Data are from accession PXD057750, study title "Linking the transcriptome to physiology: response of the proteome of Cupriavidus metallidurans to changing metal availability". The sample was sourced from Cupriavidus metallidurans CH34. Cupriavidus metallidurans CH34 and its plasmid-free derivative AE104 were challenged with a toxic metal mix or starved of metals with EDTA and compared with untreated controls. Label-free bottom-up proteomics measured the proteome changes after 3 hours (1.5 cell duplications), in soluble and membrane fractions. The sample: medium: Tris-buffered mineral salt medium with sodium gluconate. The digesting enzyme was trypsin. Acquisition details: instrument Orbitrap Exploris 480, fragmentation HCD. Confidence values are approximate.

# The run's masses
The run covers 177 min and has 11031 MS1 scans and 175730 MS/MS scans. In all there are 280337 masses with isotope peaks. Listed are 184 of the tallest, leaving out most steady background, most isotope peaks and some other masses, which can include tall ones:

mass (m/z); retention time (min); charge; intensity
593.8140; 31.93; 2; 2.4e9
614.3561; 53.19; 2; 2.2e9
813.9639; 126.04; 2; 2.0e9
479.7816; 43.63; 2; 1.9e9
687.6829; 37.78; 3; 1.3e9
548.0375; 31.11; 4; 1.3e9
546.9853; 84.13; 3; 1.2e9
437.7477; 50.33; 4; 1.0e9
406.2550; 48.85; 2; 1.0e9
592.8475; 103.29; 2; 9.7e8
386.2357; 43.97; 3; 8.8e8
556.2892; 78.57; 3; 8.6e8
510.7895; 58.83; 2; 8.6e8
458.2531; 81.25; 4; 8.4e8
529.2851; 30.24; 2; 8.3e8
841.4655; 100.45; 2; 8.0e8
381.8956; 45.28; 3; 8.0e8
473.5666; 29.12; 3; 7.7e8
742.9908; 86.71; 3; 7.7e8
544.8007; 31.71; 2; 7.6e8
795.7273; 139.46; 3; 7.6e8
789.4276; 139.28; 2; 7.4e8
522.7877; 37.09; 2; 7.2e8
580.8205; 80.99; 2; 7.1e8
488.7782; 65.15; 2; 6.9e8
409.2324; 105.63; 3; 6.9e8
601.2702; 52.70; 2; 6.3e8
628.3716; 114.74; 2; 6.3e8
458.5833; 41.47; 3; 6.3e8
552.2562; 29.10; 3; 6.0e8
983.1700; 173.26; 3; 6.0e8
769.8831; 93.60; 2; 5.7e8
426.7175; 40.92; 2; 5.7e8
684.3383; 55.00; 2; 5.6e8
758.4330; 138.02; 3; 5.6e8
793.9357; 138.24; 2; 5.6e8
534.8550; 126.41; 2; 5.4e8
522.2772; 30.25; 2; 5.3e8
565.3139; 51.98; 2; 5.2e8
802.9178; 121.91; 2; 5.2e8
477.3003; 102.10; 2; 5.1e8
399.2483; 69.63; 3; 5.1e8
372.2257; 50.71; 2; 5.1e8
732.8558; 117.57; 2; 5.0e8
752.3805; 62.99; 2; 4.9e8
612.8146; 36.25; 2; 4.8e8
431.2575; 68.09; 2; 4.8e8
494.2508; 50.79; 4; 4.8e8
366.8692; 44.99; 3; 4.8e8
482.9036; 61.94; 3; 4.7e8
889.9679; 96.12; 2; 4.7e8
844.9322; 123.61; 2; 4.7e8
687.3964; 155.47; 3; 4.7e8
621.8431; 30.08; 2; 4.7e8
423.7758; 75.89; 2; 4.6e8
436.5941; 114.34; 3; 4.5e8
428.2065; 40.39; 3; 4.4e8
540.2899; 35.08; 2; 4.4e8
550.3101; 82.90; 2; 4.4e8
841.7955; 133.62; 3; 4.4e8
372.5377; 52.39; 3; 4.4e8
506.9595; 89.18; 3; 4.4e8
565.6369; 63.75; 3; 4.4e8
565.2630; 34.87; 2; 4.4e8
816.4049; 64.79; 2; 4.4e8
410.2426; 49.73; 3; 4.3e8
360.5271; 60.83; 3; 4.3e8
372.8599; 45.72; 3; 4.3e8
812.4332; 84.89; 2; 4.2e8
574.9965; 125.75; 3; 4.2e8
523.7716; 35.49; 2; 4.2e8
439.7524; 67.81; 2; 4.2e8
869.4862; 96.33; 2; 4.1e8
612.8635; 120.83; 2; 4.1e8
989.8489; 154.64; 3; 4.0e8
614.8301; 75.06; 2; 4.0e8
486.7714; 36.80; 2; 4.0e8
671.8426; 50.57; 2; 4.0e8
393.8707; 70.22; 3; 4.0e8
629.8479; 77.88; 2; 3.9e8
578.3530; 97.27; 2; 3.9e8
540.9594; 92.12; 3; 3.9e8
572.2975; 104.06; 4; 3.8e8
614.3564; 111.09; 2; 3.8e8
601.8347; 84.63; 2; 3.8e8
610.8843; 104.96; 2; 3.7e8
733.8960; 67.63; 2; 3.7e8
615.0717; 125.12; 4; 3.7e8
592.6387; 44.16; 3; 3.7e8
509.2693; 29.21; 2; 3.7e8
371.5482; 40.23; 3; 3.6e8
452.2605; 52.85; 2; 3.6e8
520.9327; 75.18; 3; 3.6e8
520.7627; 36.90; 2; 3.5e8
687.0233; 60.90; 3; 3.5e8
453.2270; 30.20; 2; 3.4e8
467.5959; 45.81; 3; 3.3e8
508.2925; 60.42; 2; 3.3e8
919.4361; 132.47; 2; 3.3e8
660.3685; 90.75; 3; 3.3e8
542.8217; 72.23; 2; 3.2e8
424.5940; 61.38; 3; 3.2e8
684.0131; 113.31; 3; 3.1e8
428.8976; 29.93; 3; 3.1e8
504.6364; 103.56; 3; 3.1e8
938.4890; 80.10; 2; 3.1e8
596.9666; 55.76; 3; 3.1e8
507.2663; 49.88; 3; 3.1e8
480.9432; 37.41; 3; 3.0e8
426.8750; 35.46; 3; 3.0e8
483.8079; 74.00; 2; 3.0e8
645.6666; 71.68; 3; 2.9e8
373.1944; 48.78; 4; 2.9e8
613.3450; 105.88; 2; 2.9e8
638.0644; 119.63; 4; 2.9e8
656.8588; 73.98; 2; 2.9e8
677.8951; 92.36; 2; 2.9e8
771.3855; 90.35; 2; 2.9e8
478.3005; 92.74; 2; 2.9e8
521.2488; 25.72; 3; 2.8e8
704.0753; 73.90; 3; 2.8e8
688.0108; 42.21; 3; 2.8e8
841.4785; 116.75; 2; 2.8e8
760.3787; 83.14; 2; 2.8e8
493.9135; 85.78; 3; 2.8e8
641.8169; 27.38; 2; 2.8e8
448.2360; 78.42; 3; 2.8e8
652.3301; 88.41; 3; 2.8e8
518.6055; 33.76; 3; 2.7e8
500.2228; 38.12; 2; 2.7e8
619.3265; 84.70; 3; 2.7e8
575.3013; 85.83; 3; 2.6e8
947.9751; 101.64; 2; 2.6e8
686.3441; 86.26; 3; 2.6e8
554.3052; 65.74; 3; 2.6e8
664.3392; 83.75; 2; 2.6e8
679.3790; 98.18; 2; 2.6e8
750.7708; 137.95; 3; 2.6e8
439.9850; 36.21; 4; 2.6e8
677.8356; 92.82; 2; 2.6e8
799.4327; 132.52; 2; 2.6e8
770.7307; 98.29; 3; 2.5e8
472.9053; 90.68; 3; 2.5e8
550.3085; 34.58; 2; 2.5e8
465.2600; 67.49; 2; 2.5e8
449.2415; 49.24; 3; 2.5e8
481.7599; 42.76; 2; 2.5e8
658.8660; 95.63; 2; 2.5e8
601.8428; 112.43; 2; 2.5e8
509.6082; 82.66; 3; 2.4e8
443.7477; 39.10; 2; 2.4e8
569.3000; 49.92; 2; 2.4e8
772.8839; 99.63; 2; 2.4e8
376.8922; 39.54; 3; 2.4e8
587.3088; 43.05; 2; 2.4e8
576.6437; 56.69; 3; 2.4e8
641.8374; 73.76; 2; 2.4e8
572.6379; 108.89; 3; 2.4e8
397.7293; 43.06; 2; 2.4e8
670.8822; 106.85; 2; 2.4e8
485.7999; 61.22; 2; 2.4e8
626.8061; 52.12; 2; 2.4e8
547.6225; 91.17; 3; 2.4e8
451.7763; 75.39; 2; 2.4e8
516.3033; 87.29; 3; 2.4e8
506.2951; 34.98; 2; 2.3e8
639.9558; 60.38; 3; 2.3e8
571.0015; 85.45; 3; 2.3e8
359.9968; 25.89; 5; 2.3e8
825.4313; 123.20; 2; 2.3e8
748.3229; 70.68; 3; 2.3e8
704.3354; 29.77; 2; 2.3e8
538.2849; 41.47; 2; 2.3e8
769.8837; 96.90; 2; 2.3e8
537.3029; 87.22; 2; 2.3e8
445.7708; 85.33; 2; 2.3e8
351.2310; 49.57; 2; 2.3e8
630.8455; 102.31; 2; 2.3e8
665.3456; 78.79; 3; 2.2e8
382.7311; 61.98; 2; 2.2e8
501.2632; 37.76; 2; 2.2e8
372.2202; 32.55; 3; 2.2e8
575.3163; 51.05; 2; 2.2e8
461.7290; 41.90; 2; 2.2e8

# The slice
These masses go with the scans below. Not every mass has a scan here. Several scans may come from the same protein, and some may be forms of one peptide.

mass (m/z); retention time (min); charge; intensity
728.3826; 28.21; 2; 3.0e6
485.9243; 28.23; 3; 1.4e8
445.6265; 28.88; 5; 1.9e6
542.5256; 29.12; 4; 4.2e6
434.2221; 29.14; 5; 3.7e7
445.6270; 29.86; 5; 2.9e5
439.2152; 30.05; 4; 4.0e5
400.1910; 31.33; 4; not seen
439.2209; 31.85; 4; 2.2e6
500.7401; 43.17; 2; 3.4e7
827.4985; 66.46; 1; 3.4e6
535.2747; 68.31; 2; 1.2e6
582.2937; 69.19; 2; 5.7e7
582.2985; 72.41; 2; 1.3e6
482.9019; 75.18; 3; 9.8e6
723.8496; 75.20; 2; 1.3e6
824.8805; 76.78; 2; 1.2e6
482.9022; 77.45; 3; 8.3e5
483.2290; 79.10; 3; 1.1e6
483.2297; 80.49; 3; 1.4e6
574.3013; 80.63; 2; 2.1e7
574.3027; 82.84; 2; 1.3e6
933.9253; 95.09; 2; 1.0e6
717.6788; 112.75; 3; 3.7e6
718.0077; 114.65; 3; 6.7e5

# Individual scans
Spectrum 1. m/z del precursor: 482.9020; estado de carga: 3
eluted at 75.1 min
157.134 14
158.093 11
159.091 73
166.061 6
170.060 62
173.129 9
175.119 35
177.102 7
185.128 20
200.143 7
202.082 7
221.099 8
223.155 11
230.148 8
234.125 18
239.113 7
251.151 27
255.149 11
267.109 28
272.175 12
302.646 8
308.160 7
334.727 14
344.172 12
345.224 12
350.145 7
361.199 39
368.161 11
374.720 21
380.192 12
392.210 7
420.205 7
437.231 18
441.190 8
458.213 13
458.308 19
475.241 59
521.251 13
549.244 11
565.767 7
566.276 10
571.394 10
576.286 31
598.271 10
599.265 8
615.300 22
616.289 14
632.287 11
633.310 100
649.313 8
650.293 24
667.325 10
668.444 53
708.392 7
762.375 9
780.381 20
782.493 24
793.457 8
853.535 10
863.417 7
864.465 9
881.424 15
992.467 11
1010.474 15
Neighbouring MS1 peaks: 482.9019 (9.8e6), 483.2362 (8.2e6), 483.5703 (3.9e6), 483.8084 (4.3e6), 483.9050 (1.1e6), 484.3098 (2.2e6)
Candidate: WLHETFGTNWR
Confidence: 99%
Identified fragments: y5 (633.310); Imm-W (159.091); y3 (475.241); y2 (361.199); y1 (175.119); y4 (576.286); internal HE (267.109); internal LH (251.151); y5-18 (615.300); y6 (780.381); b3 (437.231); y7 (881.424); y8 (1010.474); y5-17 (616.289); y3-17 (458.213); y2-17 (344.172); internal LHE (380.192); a2 (272.175); y8-18 (992.467); internal LH-28 (223.155); y1-17 (158.093); b4 (566.276); b5 (667.325); y6-18 (762.375); b5-18 (649.313); internal HE-28 (239.113); y7-18 (863.417)

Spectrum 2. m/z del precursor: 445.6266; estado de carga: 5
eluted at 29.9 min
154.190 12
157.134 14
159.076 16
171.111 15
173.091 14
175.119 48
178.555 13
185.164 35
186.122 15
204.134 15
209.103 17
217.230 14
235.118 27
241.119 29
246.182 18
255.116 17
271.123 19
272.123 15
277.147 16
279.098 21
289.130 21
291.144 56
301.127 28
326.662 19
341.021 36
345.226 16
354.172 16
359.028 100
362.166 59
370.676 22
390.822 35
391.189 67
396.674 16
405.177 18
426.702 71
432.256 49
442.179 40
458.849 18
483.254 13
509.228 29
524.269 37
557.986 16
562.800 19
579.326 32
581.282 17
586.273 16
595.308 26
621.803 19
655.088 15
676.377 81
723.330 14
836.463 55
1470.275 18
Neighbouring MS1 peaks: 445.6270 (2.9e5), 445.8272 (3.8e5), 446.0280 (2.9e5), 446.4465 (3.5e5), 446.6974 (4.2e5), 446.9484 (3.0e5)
Candidate: [Carbamidomethyl]-RTEHAEAIHSAC[Carbamidomethyl]KPFSAVR
Confidence: 35%
Could also be: RTEH[Carbamidomethyl]AEAIHSAC[Carbamidomethyl]KPFSAVR (30%)
Too few site-determining ions to place the modification firmly.
Identified fragments, taking the likeliest candidate: y6 (676.377); b7^2 (426.702); b6^2 (391.189); b4^2 (291.144); y4 (432.256); y1 (175.119); y5 (579.326); b5^2 (326.662); b11-18^2 (621.803); b4 (581.282); y3 (345.226); internal AEA (272.123)

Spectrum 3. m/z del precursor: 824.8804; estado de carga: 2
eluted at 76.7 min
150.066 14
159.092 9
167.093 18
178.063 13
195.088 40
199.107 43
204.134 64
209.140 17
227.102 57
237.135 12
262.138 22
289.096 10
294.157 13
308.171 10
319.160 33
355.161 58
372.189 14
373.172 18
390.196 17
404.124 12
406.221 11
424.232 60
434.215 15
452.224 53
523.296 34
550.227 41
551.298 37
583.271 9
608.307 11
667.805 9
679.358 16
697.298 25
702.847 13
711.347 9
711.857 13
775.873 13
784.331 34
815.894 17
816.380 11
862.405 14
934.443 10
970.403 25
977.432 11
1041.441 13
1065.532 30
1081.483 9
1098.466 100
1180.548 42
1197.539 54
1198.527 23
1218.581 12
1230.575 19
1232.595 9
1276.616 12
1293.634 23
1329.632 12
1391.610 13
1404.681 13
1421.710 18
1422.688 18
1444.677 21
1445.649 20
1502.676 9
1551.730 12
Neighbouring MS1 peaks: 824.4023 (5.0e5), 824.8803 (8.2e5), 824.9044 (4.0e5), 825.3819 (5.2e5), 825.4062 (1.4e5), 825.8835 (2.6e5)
Candidate: GSIGHVGAWSFC[Carbamidomethyl]QDK
Confidence: 99%
Identified fragments: y9 (1098.466); a5 (424.232); y10 (1197.539); b5 (452.224); y4 (550.227); b6 (551.298); y6 (784.331); a6 (523.296); y5 (697.298); y7 (970.403); y2 (262.138); y3-17 (373.172); y3 (390.196); b8 (679.358); b5-18 (434.215); y3-18 (372.189); y8 (1041.441); internal GHV (294.157); y12 (1391.610); internal C[Carbamidomethyl]QD (404.124); p-17^2 (816.380); b7 (608.307); b10-18 (934.443); internal IGH (308.171); Imm-W (159.092); y11^2 (667.805); b14 (1502.676)

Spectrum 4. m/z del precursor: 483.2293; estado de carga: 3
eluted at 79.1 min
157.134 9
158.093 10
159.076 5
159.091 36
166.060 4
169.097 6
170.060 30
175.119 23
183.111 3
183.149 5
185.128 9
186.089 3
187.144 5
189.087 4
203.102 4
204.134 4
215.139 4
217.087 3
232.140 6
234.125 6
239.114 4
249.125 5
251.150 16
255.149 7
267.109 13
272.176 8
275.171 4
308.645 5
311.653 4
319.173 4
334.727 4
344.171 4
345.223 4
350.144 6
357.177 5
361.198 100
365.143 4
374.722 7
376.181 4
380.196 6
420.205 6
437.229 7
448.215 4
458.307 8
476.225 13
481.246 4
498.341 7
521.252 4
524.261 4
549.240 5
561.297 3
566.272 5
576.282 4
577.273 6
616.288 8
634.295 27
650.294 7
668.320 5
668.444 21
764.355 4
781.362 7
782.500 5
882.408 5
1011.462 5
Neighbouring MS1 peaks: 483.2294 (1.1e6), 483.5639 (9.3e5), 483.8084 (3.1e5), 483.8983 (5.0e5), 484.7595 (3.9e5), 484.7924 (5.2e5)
Against scan 1, this peptide measures about 0.98 Da heavier. The peaks in common include that scan's b3, b4, y1 and y2. Shifted by that mass: scan 1's y3 to 476.225, y4 to 577.273, y5 to 634.295, y6 to 781.362, y7 to 882.408.
Candidate: WLHETFGTN[Deamidated]WR
Confidence: 99%
Identified fragments: y2 (361.198); Imm-W (159.091); y5 (634.295); y1 (175.119); internal LH (251.150); internal HE (267.109); y3 (476.225); y1-17 (158.093); y5-18 (616.288); a2 (272.176); b3 (437.229); y6 (781.362); y4 (577.273); internal TF (249.125); internal GT (159.076); y8 (1011.462); y7 (882.408); y5-18^2 (308.645); b4 (566.272); internal HE-28 (239.114); y2-17 (344.171)

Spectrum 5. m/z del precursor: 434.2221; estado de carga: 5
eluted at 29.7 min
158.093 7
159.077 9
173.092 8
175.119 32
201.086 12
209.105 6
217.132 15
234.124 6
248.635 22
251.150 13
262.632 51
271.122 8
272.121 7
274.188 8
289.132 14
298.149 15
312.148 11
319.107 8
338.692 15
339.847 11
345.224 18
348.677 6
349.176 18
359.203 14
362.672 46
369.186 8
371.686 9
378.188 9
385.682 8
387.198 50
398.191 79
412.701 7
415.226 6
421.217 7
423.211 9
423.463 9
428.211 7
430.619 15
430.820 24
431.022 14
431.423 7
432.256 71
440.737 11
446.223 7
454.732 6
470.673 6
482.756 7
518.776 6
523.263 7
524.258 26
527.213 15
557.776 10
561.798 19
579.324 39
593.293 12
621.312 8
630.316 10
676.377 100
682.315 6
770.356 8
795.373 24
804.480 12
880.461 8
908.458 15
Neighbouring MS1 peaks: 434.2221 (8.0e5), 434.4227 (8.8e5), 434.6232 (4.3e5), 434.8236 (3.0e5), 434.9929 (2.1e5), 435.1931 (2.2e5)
Candidate: RTEHAEAIHSAC[Carbamidomethyl]KPFSAVR
Confidence: 99%
Identified fragments: y6 (676.377); b7^2 (398.191); y4 (432.256); b4^2 (262.632); b3 (387.198); b6^2 (362.672); y5 (579.324); y1 (175.119); b4 (524.258); p-17^5 (430.820); b7 (795.373); b9^3 (349.176); y3 (345.224); y6^2 (338.692); b5^2 (298.149); p-18^5 (430.619); b8 (908.458); p-17^5+i (431.022); internal C[Carbamidomethyl]K (289.132); a3 (359.203); internal IH (251.150); b11-18^2 (593.293); internal AE (201.086); b10-18^2 (557.776); y11^2 (630.316); internal SA (159.077); b10^3 (378.188); a8 (880.461); internal AE-28 (173.092); b3-18 (369.186); y2 (274.188); y11-18^2 (621.312); internal SAC[Carbamidomethyl] (319.107); b9^2 (523.263); y8^2 (482.756); b8-17^2 (446.223); y1-17 (158.093); b8^2 (454.732); internal HA (209.105); y4-17 (415.226); b12^2 (682.315)

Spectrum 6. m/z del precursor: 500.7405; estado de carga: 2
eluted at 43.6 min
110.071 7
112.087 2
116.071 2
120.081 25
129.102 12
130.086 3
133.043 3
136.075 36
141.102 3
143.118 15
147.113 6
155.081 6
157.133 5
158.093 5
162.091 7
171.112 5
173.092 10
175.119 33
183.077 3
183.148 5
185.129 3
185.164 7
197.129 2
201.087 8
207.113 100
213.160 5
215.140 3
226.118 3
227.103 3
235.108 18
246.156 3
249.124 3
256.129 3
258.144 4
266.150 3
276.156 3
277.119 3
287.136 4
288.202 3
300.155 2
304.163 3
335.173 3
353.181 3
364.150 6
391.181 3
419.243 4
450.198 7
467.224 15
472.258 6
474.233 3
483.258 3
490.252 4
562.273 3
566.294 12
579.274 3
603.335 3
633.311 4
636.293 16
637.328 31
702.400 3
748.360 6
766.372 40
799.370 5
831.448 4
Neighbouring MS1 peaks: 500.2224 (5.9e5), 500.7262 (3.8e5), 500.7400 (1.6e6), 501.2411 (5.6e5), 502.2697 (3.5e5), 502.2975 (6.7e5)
Candidate: SFEAVYER
Confidence: 99%
Identified fragments: a2 (207.113); y6 (766.372); Imm-Y (136.075); y1 (175.119); y5 (637.328); Imm-F (120.081); b2 (235.108); y3 (467.224); internal AV-28 (143.118); y4 (566.294); internal EA-28 (173.092); internal EA (201.087); y3-17 (450.198); b3 (364.150); y6-18 (748.360); internal AV (171.112); y1-17 (158.093); y2-17 (287.136); y2 (304.163); internal FE-28 (249.124); internal EA-18 (183.077); internal FE (277.119); Imm-R-17 (112.087); internal EAV (300.155)

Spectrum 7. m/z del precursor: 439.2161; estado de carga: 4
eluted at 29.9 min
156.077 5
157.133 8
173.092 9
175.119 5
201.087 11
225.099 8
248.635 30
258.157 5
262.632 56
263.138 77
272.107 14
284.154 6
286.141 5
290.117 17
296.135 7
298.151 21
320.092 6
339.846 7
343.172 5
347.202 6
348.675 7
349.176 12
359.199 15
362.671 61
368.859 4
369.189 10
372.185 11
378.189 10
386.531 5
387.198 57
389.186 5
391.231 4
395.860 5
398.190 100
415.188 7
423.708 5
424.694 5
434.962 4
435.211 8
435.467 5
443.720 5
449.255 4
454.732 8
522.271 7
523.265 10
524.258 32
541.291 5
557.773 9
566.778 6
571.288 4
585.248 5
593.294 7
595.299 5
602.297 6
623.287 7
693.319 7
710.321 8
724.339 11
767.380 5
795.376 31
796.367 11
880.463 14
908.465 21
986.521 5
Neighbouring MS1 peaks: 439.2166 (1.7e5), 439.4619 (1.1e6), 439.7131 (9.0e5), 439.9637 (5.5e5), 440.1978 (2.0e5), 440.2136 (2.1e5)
Against scan 5, this peptide measures about 413.24 Da lighter. The peaks in common include scan 5's b6^2, b7, b7^2, b8, b8^2, b9^2, b9^3 and b10^3. Shifted by that mass: scan 5's y6 to 263.138 (y2 here).
Candidate: RTEHAEAIHSAC[Carbamidomethyl]KPF
Confidence: 99%
Identified fragments: b7^2 (398.190); y2 (263.138); b6^2 (362.671); b3 (387.198); b4^2 (262.632); b4 (524.258); b7 (795.376); b5^2 (298.151); b8 (908.465); a3 (359.199); a8 (880.463); b9^3 (349.176); b6 (724.339); internal AE (201.087); b9^2 (523.265); b10^3 (378.189); b3-18 (369.189); b10-18^2 (557.773); internal AE-28 (173.092); p-17^4+i (435.211); internal HS (225.099); b8^2 (454.732); y7-17^2 (415.188); b11-18^2 (593.294); internal HSA (296.135); b11^2 (602.297); b10^2 (566.778); b2 (258.157); b5 (595.299); y7^2 (423.708); b7-18^2 (389.186); a7 (767.380); p-17^4 (434.962); y3 (391.231)

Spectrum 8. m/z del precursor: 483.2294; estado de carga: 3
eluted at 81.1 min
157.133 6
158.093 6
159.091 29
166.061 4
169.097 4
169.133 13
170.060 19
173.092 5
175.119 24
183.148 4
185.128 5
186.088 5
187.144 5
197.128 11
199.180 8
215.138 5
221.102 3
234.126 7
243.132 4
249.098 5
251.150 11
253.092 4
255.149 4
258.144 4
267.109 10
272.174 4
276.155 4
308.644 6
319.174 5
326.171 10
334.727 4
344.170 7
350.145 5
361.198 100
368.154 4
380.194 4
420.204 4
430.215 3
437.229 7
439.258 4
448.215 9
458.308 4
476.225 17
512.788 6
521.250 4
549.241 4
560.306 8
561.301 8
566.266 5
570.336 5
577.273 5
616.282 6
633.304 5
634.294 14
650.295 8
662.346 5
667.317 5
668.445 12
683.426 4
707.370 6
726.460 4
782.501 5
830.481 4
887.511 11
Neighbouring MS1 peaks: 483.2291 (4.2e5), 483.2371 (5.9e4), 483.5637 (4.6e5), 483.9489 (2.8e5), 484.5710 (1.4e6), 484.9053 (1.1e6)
The same precursor as scan 4, but 2 min later. Recurring here: that scan's b3, b4, y1, y2, y3, y4 and y5.
Candidate: WLHETFGTN[Deamidated]WR
Confidence: 99%
Identified fragments: y2 (361.198); Imm-W (159.091); y1 (175.119); y3 (476.225); y5 (634.294); internal LH (251.150); internal HE (267.109); b3 (437.229); y2-17 (344.170); y1-17 (158.093); y5-18 (616.282); y5-18^2 (308.644); y4 (577.273); internal HE-18 (249.098); b4 (566.266); internal HET-18 (350.145); b5 (667.317); internal LHE (380.194); a2 (272.174); internal HET (368.154)

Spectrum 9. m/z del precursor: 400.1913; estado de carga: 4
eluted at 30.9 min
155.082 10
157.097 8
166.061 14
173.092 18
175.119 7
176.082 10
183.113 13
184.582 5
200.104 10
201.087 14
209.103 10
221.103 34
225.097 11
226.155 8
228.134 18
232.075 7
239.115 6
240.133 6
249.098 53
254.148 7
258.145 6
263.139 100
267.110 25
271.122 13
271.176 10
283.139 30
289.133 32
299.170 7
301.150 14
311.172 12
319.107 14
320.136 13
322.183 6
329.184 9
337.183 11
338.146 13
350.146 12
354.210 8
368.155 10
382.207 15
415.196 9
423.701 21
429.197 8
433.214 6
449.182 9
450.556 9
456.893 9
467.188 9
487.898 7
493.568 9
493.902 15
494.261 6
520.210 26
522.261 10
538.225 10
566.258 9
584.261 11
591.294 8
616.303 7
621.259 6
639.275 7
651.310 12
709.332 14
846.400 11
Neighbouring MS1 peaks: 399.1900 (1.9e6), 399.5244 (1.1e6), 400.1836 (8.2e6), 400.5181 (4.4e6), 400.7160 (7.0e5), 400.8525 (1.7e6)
Against scan 7, this peptide measures about 156.10 Da lighter. The peaks in common include scan 7's y2 and y7^2. Moved by the same mass, divided by the ion's charge: that scan's b4 to 368.155 (b3 here), b4^2 to 184.582 (b3^2 here), b7 to 639.275 (b6 here), b7^2 to 320.136 (b6^2 here).
Candidate: TEHAEAIHSAC[Carbamidomethyl]KPF
Confidence: 75%
Identified fragments: y2 (263.139); y7^2 (423.701); internal SAC[Carbamidomethyl] (319.107); y6 (709.332); internal EHA (338.146); b6^2 (320.136); b3-18 (350.146); y7 (846.400); b3 (368.155); internal EHAE (467.188); b6 (639.275); b6-18 (621.259); b3^2 (184.582)

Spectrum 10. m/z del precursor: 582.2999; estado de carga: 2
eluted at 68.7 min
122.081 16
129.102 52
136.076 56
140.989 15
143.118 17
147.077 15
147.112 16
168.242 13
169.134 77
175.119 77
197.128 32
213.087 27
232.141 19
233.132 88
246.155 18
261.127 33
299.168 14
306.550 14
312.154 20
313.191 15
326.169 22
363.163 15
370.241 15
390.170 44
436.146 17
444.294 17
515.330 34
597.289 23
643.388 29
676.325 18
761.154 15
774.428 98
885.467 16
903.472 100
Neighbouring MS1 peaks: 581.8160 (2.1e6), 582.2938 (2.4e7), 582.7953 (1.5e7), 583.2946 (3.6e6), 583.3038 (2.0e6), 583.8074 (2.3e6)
Candidate: M[Oxidation]LEMQAVIGR
Confidence: 99%
Identified fragments: y8 (903.472); y7 (774.428); a2 (233.132); y1 (175.119); b3 (390.170); y5 (515.330); b2 (261.127); b2-64 (197.128); y6 (643.388); b3-64 (326.169); y2 (232.141); y4 (444.294); y8-18 (885.467)

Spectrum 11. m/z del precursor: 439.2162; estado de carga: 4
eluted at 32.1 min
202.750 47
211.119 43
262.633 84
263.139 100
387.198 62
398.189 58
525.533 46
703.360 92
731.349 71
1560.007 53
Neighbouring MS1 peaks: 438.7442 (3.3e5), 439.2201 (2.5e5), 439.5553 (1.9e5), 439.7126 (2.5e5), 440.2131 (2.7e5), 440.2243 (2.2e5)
The same precursor as scan 7, but 2 min later. Shared peaks include that scan's b3, b4^2, b7^2 and y2.
Candidate: RTEHAEAIHSAC[Carbamidomethyl]KPF
Confidence: 75%
Identified fragments: y2 (263.139); b4^2 (262.633); b3 (387.198); b7^2 (398.189)

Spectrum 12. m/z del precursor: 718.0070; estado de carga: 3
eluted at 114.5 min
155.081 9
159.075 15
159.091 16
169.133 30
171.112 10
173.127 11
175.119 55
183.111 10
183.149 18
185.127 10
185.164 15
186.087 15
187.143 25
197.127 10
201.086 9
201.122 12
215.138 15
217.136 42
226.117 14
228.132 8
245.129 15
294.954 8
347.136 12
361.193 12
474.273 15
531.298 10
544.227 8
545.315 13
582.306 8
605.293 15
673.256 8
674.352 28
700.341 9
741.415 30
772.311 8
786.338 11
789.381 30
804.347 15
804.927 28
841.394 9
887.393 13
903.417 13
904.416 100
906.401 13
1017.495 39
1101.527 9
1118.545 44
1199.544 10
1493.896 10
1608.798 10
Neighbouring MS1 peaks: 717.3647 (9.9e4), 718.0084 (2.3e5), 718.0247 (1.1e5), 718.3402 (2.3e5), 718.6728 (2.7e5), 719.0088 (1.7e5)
Candidate: IMTTGGEGGMVTLN[Deamidated]DEALWR
Confidence: 98%
Identified fragments: y7 (904.416); y1 (175.119); y9 (1118.545); a2 (217.136); y8 (1017.495); y6 (789.381); y5 (674.352); internal TL-28 (187.143); Imm-W (159.091); internal TG (159.075); b9 (804.347); b2 (245.129); internal TL (215.138); y3 (474.273); y4 (545.315); y7-17 (887.393); y2 (361.193); internal VT (201.122); internal VT-28 (173.127); b9-18 (786.338); internal VT-18 (183.111); internal AL (185.127); internal TL-18 (197.127); y9-17 (1101.527); internal EA (201.086)

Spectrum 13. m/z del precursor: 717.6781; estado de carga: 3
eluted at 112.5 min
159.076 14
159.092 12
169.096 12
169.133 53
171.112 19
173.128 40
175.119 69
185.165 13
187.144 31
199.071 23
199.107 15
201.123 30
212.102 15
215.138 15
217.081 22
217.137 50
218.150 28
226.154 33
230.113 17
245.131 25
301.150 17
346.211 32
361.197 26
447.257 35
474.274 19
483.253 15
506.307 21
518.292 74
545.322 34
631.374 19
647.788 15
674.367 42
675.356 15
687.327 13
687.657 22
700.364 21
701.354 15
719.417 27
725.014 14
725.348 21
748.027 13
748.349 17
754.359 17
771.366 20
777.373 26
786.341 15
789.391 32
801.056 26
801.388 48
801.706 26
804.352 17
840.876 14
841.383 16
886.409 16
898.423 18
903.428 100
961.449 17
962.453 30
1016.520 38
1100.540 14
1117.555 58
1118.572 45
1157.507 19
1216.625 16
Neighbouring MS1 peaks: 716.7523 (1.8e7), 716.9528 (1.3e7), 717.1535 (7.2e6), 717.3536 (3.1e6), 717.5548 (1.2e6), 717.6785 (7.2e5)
Compared with scan 12, the neutral mass is about 0.99 Da lighter. Recurring here: that scan's b2, b9, y1, y2, y3, y4, y5 and y6. Moved by the same mass: scan 12's y7 to 903.428, y8 to 1016.520, y9 to 1117.555.
Candidate: IMTTGGEGGMVTLNDEALWR
Confidence: 99%
Identified fragments: y7 (903.428); y1 (175.119); y9 (1117.555); a2 (217.137); y5 (674.367); y8 (1016.520); y4 (545.322); y6 (789.391); y2 (361.197); b2 (245.131); y6-18 (771.366); y3 (474.274); b9 (804.352); y10 (1216.625); y7-17 (886.409); b9-18 (786.341); y9-17 (1100.540); Imm-W (159.092)

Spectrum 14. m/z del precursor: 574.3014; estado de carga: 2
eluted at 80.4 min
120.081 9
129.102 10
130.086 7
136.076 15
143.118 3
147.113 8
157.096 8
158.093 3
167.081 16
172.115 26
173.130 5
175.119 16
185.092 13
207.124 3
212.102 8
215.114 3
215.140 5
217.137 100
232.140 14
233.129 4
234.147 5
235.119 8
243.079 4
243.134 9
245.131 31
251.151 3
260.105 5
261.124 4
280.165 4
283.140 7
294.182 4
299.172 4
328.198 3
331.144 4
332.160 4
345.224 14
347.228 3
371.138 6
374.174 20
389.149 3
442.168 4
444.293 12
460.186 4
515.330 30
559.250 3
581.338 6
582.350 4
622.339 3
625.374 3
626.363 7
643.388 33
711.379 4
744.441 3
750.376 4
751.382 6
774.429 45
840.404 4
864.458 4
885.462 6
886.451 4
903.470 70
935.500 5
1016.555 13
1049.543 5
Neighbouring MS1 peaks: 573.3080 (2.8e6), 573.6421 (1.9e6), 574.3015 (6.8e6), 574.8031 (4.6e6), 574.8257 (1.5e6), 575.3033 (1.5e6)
Relative to scan 10, this peptide measures about 16.00 Da lighter. Recurring here: scan 10's y1, y2, y4, y5, y6, y7 and y8. Moved by the same mass: that scan's b2 to 245.131, b3 to 374.174.
Candidate: MLEMQAVIGR
Confidence: 99%
Identified fragments: a2 (217.137); y8 (903.470); y7 (774.429); y6 (643.388); b2 (245.131); y5 (515.330); b3 (374.174); y1 (175.119); y2 (232.140); y3 (345.224); y9 (1016.555); y4 (444.293); internal LE (243.134); y6-17 (626.363); internal EMQ-18 (371.138); y8-18 (885.462); internal LE-28 (215.140); internal MQ (260.105); internal MQA (331.144); y8-17 (886.451); internal QAV (299.172); internal EMQA (460.186); y2-17 (215.114); y3-17 (328.198); y1-17 (158.093); internal EMQ (389.149)

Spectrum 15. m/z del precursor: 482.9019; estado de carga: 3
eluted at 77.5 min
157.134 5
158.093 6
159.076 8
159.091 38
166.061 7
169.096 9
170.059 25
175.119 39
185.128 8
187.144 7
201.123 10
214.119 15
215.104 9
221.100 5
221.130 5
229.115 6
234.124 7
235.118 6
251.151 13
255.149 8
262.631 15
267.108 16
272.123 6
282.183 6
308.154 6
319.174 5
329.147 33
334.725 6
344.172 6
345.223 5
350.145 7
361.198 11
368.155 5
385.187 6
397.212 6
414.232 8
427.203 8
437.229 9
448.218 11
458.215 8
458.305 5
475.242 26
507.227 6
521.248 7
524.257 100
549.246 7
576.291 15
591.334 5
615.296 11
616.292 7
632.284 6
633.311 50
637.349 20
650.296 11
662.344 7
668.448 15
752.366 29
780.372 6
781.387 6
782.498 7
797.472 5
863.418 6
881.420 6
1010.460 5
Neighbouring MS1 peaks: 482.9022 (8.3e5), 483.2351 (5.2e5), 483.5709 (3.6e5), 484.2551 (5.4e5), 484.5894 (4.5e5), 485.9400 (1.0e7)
The same precursor as scan 1, but 2 min later. Recurring here: that scan's y1, y2, y3, y4, y5, y6, y7 and y8.
Candidate: WLHETFGTNWR
Confidence: 99%
Identified fragments: y5 (633.311); y1 (175.119); Imm-W (159.091); y3 (475.242); y4 (576.291); y2 (361.198); y5-18 (615.296); b3 (437.229); b7-18^2 (427.203); y3-17 (458.215); y5-17 (616.292); internal HET-18 (350.145); y1-17 (158.093); y6 (780.372); y7 (881.420); y7-18 (863.418); y5-18^2 (308.154); y2-17 (344.172); internal HET (368.155); y8 (1010.460)

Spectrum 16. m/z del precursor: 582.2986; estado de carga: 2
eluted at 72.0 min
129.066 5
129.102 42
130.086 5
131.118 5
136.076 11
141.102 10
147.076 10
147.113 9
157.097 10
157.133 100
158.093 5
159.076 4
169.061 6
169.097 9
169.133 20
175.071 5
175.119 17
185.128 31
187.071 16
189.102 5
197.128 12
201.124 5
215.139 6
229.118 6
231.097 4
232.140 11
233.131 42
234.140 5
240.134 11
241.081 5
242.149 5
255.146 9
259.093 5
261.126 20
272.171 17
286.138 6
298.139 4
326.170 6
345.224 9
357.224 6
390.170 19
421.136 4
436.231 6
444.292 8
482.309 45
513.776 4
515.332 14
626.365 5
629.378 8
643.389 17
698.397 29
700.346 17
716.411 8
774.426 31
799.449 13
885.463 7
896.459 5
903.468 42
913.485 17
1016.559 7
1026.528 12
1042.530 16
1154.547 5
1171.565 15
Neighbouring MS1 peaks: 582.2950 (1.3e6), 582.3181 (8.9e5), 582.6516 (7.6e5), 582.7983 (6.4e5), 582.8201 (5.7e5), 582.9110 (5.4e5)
The same precursor as scan 10, but 3 min later. The peaks in common include scan 10's b3, y1, y2, y4, y5, y6, y7 and y8.
Candidate: M[Oxidation]LEMQAVIGR
Confidence: 99%
Identified fragments: y8 (903.468); a2 (233.131); y7 (774.426); b2 (261.126); b3 (390.170); y6 (643.389); y1 (175.119); y5 (515.332); b2-64 (197.128); y2 (232.140); y3 (345.224); y4 (444.292); y9 (1016.559); y8-18 (885.463); b3-64 (326.170); y1-17 (158.093); y6-17 (626.365)

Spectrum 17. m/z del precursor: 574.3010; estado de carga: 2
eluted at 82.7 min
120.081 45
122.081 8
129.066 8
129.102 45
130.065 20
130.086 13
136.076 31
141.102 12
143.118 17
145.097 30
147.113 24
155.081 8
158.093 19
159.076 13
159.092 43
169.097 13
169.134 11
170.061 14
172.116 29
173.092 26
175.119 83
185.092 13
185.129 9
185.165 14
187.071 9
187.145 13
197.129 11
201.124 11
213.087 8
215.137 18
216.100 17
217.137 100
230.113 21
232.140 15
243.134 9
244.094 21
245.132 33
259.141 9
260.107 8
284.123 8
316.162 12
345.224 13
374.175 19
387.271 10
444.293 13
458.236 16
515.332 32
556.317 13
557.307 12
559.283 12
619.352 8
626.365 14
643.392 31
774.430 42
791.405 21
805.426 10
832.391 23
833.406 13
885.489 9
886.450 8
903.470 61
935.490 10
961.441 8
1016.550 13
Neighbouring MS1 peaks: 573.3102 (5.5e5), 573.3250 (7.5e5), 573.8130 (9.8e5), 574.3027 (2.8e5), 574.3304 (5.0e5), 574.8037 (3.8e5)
The same precursor as scan 14, but 2 min later. The peaks in common include scan 14's y2, y3, y4, y5, y6, y7, y8 and y9.
Candidate: MLEMQAVIGR
Confidence: 99%
Identified fragments: a2 (217.137); y1 (175.119); y8 (903.470); y7 (774.430); b2 (245.132); y5 (515.332); y6 (643.392); b3 (374.175); y1-17 (158.093); y2 (232.140); y6-17 (626.365); y4 (444.293); y9 (1016.550); y3 (345.224); y8-17 (886.450)

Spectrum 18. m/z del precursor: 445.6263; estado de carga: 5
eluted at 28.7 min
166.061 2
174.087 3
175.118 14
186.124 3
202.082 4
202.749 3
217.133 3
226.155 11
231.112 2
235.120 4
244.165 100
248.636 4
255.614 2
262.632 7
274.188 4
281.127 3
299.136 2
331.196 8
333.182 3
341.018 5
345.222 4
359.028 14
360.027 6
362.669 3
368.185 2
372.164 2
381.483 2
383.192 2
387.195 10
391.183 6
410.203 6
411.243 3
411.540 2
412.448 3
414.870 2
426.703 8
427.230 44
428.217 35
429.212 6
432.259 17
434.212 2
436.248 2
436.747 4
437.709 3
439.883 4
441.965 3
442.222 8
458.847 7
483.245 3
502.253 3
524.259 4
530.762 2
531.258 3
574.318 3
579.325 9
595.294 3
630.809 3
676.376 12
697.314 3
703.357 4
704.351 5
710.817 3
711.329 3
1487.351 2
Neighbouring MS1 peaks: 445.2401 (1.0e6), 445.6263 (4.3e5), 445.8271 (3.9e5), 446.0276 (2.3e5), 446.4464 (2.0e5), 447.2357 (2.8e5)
Relative to scan 5, this peptide measures about 57.02 Da heavier. The peaks in common include scan 5's b4, b4^2, y1, y2, y3, y4, y5 and y6. Moved by the same mass, divided by the ion's charge: that scan's b6^2 to 391.183, b7^2 to 426.703, b8^2 to 483.245, b9^3 to 368.185, b12^2 to 710.817.
Candidate: RTEHAE[Carbamidomethyl]AIHSAC[Carbamidomethyl]KPFSAVR
Confidence: 70%
Identified fragments: y4 (432.259); y1 (175.118); y6 (676.376); b3 (387.195); y5 (579.325); p-17^5 (442.222); b7^2 (426.703); b4^2 (262.632); b6^2 (391.183); y2 (274.188); b4 (524.259); y3 (345.222); b12^2 (710.817); b11^2 (630.809); b8^2 (483.245); b5 (595.294); b9^3 (368.185)

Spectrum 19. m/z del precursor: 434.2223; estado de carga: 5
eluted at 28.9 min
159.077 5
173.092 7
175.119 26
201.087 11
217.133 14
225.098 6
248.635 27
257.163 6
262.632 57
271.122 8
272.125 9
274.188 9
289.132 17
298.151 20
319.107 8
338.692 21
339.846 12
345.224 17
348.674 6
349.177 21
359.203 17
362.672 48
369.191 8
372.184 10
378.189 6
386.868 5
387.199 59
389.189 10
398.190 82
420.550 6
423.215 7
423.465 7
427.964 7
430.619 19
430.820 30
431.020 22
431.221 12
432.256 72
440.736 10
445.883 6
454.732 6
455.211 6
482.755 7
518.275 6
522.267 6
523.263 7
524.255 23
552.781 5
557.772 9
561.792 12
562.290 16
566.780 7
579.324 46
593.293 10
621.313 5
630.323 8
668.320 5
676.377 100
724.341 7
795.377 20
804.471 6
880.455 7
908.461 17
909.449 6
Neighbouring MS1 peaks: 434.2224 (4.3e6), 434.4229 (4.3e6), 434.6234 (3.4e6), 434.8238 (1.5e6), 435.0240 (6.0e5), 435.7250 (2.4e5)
Same precursor as scan 5. Shared peaks include scan 5's y2, y3, y4, y5, y6, y6^2, y8^2 and y11^2.
Candidate: RTEHAEAIHSAC[Carbamidomethyl]KPFSAVR
Confidence: 99%
Identified fragments: y6 (676.377); b7^2 (398.190); y4 (432.256); b3 (387.199); b4^2 (262.632); b6^2 (362.672); y5 (579.324); p-17^5 (430.820); y1 (175.119); b4 (524.255); p-17^5+i (431.020); b9^3 (349.177); y6^2 (338.692); b5^2 (298.151); b7 (795.377); p-18^5 (430.619); y3 (345.224); internal C[Carbamidomethyl]K (289.132); b8 (908.461); a3 (359.203); y10^2+i (562.290); y10^2 (561.792); p-17^5+2i (431.221); internal AE (201.087); b11-18^2 (593.293); b7-18^2 (389.189); b10-18^2 (557.772); internal AEA (272.125); y2 (274.188); y11^2 (630.323); b3-18 (369.191); internal SAC[Carbamidomethyl] (319.107); b10^2 (566.780); b9^2 (523.263); internal AE-28 (173.092); b6 (724.341); y8^2 (482.755); y9^2 (518.275); b8^2 (454.732); y7 (804.471); b12^3 (455.211); y11^3 (420.550); y2-17 (257.163); internal HS (225.098); b10^3 (378.189); internal SA (159.077); y11-18^2 (621.313); y10-18^2 (552.781)

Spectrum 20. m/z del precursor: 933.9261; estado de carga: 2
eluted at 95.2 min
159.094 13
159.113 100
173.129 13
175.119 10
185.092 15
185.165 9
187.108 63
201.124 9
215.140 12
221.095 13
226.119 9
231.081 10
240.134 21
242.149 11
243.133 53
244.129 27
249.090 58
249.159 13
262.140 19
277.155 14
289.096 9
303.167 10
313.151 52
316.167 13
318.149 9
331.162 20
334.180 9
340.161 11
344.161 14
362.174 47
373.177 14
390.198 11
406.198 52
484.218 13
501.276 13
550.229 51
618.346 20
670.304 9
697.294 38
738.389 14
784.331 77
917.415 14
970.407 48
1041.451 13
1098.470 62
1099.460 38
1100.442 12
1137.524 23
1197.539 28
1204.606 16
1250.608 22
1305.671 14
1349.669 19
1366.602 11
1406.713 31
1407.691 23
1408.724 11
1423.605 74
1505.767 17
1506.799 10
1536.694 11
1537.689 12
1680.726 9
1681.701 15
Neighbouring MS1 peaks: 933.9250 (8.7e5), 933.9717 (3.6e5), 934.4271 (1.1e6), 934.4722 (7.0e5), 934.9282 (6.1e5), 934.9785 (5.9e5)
Candidate: unidentified

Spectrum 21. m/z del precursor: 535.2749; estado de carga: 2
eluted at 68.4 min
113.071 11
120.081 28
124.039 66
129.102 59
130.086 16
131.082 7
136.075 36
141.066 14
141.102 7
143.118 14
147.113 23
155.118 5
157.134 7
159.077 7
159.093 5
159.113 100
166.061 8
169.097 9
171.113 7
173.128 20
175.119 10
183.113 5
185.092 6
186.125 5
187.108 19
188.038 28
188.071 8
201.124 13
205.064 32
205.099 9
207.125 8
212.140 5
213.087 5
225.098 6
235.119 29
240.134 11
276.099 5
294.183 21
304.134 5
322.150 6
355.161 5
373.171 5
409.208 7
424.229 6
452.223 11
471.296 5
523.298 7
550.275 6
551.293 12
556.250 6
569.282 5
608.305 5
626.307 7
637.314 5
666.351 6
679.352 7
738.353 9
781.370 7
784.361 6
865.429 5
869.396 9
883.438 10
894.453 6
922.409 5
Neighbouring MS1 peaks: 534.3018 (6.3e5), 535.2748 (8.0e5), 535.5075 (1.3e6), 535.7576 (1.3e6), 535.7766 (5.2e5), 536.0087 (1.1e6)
Candidate: SVGSIGHVGAW
Confidence: 70%
Identified fragments: a2 (159.113); b2 (187.108); y9 (883.438); b2-18 (169.097); y1 (205.099); y6 (626.307); b10-18^2 (424.229); Imm-W (159.093); y5 (569.282); y9-18 (865.429)

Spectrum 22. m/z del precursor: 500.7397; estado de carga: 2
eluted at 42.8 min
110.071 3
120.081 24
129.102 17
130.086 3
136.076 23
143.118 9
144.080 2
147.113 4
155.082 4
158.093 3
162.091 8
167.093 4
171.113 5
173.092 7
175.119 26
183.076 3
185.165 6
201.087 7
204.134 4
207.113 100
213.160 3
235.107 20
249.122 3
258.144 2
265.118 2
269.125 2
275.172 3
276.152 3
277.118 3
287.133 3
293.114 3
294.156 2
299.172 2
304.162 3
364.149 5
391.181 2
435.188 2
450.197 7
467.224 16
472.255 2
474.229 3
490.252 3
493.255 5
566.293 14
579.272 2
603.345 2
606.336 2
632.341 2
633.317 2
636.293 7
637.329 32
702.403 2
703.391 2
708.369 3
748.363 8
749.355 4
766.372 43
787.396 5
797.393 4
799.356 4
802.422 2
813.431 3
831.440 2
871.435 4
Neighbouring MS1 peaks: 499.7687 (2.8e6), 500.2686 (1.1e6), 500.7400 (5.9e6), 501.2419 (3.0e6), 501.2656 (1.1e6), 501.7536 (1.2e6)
The same precursor as scan 6. Shared peaks include scan 6's b2, b3, y1, y2, y3, y4, y5 and y6.
Candidate: SFEAVYER
Confidence: 99%
Identified fragments: a2 (207.113); y6 (766.372); y5 (637.329); y1 (175.119); Imm-F (120.081); Imm-Y (136.076); b2 (235.107); y3 (467.224); y4 (566.293); internal AV-28 (143.118); y6-18 (748.363); y3-17 (450.197); internal EA (201.087); internal EA-28 (173.092); b3 (364.149); internal AV (171.113); y2 (304.162); y2-17 (287.133); y1-17 (158.093); internal YE (293.114); internal FE-28 (249.122); internal FE (277.118); internal EA-18 (183.076); internal YE-28 (265.118); b4 (435.188)

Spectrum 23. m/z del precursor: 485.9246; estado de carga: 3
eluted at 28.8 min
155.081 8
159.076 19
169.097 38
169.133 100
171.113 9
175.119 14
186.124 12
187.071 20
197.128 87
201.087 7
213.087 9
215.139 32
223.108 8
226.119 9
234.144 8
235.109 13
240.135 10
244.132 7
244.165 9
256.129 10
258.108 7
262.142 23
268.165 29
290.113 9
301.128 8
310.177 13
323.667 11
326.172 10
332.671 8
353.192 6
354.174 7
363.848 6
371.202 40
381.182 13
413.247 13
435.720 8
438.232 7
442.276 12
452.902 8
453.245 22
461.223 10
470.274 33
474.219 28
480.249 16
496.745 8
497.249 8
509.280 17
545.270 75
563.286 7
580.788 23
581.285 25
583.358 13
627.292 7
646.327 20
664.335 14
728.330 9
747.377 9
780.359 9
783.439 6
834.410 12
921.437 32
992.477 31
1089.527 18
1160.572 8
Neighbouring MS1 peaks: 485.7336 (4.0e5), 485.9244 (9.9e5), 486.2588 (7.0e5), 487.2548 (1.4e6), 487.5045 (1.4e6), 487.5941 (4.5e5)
Candidate: VPVAPASSTHAQYK
Confidence: 99%
Identified fragments: a2 (169.133); b2 (197.128); y10^2 (545.270); internal AP (169.097); y8 (921.437); y9 (992.477); internal PVA (268.165); y11^2+i (581.285); y11^2 (580.788); y5 (646.327); internal AS (159.076); y10 (1089.527); y4 (509.280); p-17^3 (480.249); y2 (310.177); y7 (834.410); y5^2 (323.667); internal PAS (256.129); y8^2 (461.223); internal APA (240.135); internal VA (171.113); y6 (747.377); y13^3 (452.902); y9^2+i (497.249); y9^2 (496.745); y11 (1160.572); y3 (438.232)

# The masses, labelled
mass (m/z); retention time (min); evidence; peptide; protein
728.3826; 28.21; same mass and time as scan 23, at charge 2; VPVAPASSTHAQYK; Aminotransferase (DegT/DnrJ/EryC1/StrS-family) (Q1LJS9)
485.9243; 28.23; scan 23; VPVAPASSTHAQYK; Aminotransferase (DegT/DnrJ/EryC1/StrS-family) (Q1LJS9)
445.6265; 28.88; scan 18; RTEHAE[Carbamidomethyl]AIHSAC[Carbamidomethyl]KPFSAVR (uncertain); Aminotransferase (DegT/DnrJ/EryC1/StrS-family) (Q1LJS9), if the peptide is right
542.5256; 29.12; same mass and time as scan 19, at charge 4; RTEHAEAIHSAC[Carbamidomethyl]KPFSAVR; Aminotransferase (DegT/DnrJ/EryC1/StrS-family) (Q1LJS9)
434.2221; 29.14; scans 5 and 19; RTEHAEAIHSAC[Carbamidomethyl]KPFSAVR; Aminotransferase (DegT/DnrJ/EryC1/StrS-family) (Q1LJS9)
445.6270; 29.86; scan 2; [Carbamidomethyl]-RTEHAEAIHSAC[Carbamidomethyl]KPFSAVR (only a guess); Aminotransferase (DegT/DnrJ/EryC1/StrS-family) (Q1LJS9), if the peptide is right
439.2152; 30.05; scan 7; RTEHAEAIHSAC[Carbamidomethyl]KPF; Aminotransferase (DegT/DnrJ/EryC1/StrS-family) (Q1LJS9)
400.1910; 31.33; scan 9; TEHAEAIHSAC[Carbamidomethyl]KPF (uncertain); Aminotransferase (DegT/DnrJ/EryC1/StrS-family) (Q1LJS9), if the peptide is right
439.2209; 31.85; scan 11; RTEHAEAIHSAC[Carbamidomethyl]KPF (uncertain); Aminotransferase (DegT/DnrJ/EryC1/StrS-family) (Q1LJS9), if the peptide is right
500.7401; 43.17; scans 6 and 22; SFEAVYER; Aminotransferase (DegT/DnrJ/EryC1/StrS-family) (Q1LJS9)
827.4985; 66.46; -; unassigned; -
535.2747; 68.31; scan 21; SVGSIGHVGAW (uncertain); Aminotransferase (DegT/DnrJ/EryC1/StrS-family) (Q1LJS9), if the peptide is right
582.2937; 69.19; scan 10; M[Oxidation]LEMQAVIGR; Aminotransferase (DegT/DnrJ/EryC1/StrS-family) (Q1LJS9)
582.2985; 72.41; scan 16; M[Oxidation]LEMQAVIGR; Aminotransferase (DegT/DnrJ/EryC1/StrS-family) (Q1LJS9)
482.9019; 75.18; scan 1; WLHETFGTNWR; Aminotransferase (DegT/DnrJ/EryC1/StrS-family) (Q1LJS9)
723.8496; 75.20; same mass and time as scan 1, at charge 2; WLHETFGTNWR; Aminotransferase (DegT/DnrJ/EryC1/StrS-family) (Q1LJS9)
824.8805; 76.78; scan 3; GSIGHVGAWSFC[Carbamidomethyl]QDK; Aminotransferase (DegT/DnrJ/EryC1/StrS-family) (Q1LJS9)
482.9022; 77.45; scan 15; WLHETFGTNWR; Aminotransferase (DegT/DnrJ/EryC1/StrS-family) (Q1LJS9)
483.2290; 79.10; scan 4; WLHETFGTN[Deamidated]WR; Aminotransferase (DegT/DnrJ/EryC1/StrS-family) (Q1LJS9)
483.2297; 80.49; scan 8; WLHETFGTN[Deamidated]WR; Aminotransferase (DegT/DnrJ/EryC1/StrS-family) (Q1LJS9)
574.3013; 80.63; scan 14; MLEMQAVIGR; Aminotransferase (DegT/DnrJ/EryC1/StrS-family) (Q1LJS9)
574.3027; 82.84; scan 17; MLEMQAVIGR; Aminotransferase (DegT/DnrJ/EryC1/StrS-family) (Q1LJS9)
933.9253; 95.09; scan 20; unassigned; -
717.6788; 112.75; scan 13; IMTTGGEGGMVTLNDEALWR; Aminotransferase (DegT/DnrJ/EryC1/StrS-family) (Q1LJS9)
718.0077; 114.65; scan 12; IMTTGGEGGMVTLN[Deamidated]DEALWR; Aminotransferase (DegT/DnrJ/EryC1/StrS-family) (Q1LJS9)

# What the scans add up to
- Scans 1, 3, 4, 5, 6, 7, 8, 10, 12, 13, 14, 15, 16, 17, 19, 22 and 23: 8 peptides of Aminotransferase (DegT/DnrJ/EryC1/StrS-family) (Rmet_2724, Q1LJS9). These scans cover residues 171-205, 216-223, 231-251 and 264-296 of its 391 residues. Scans 2, 9, 11, 18 and 21 may belong here too.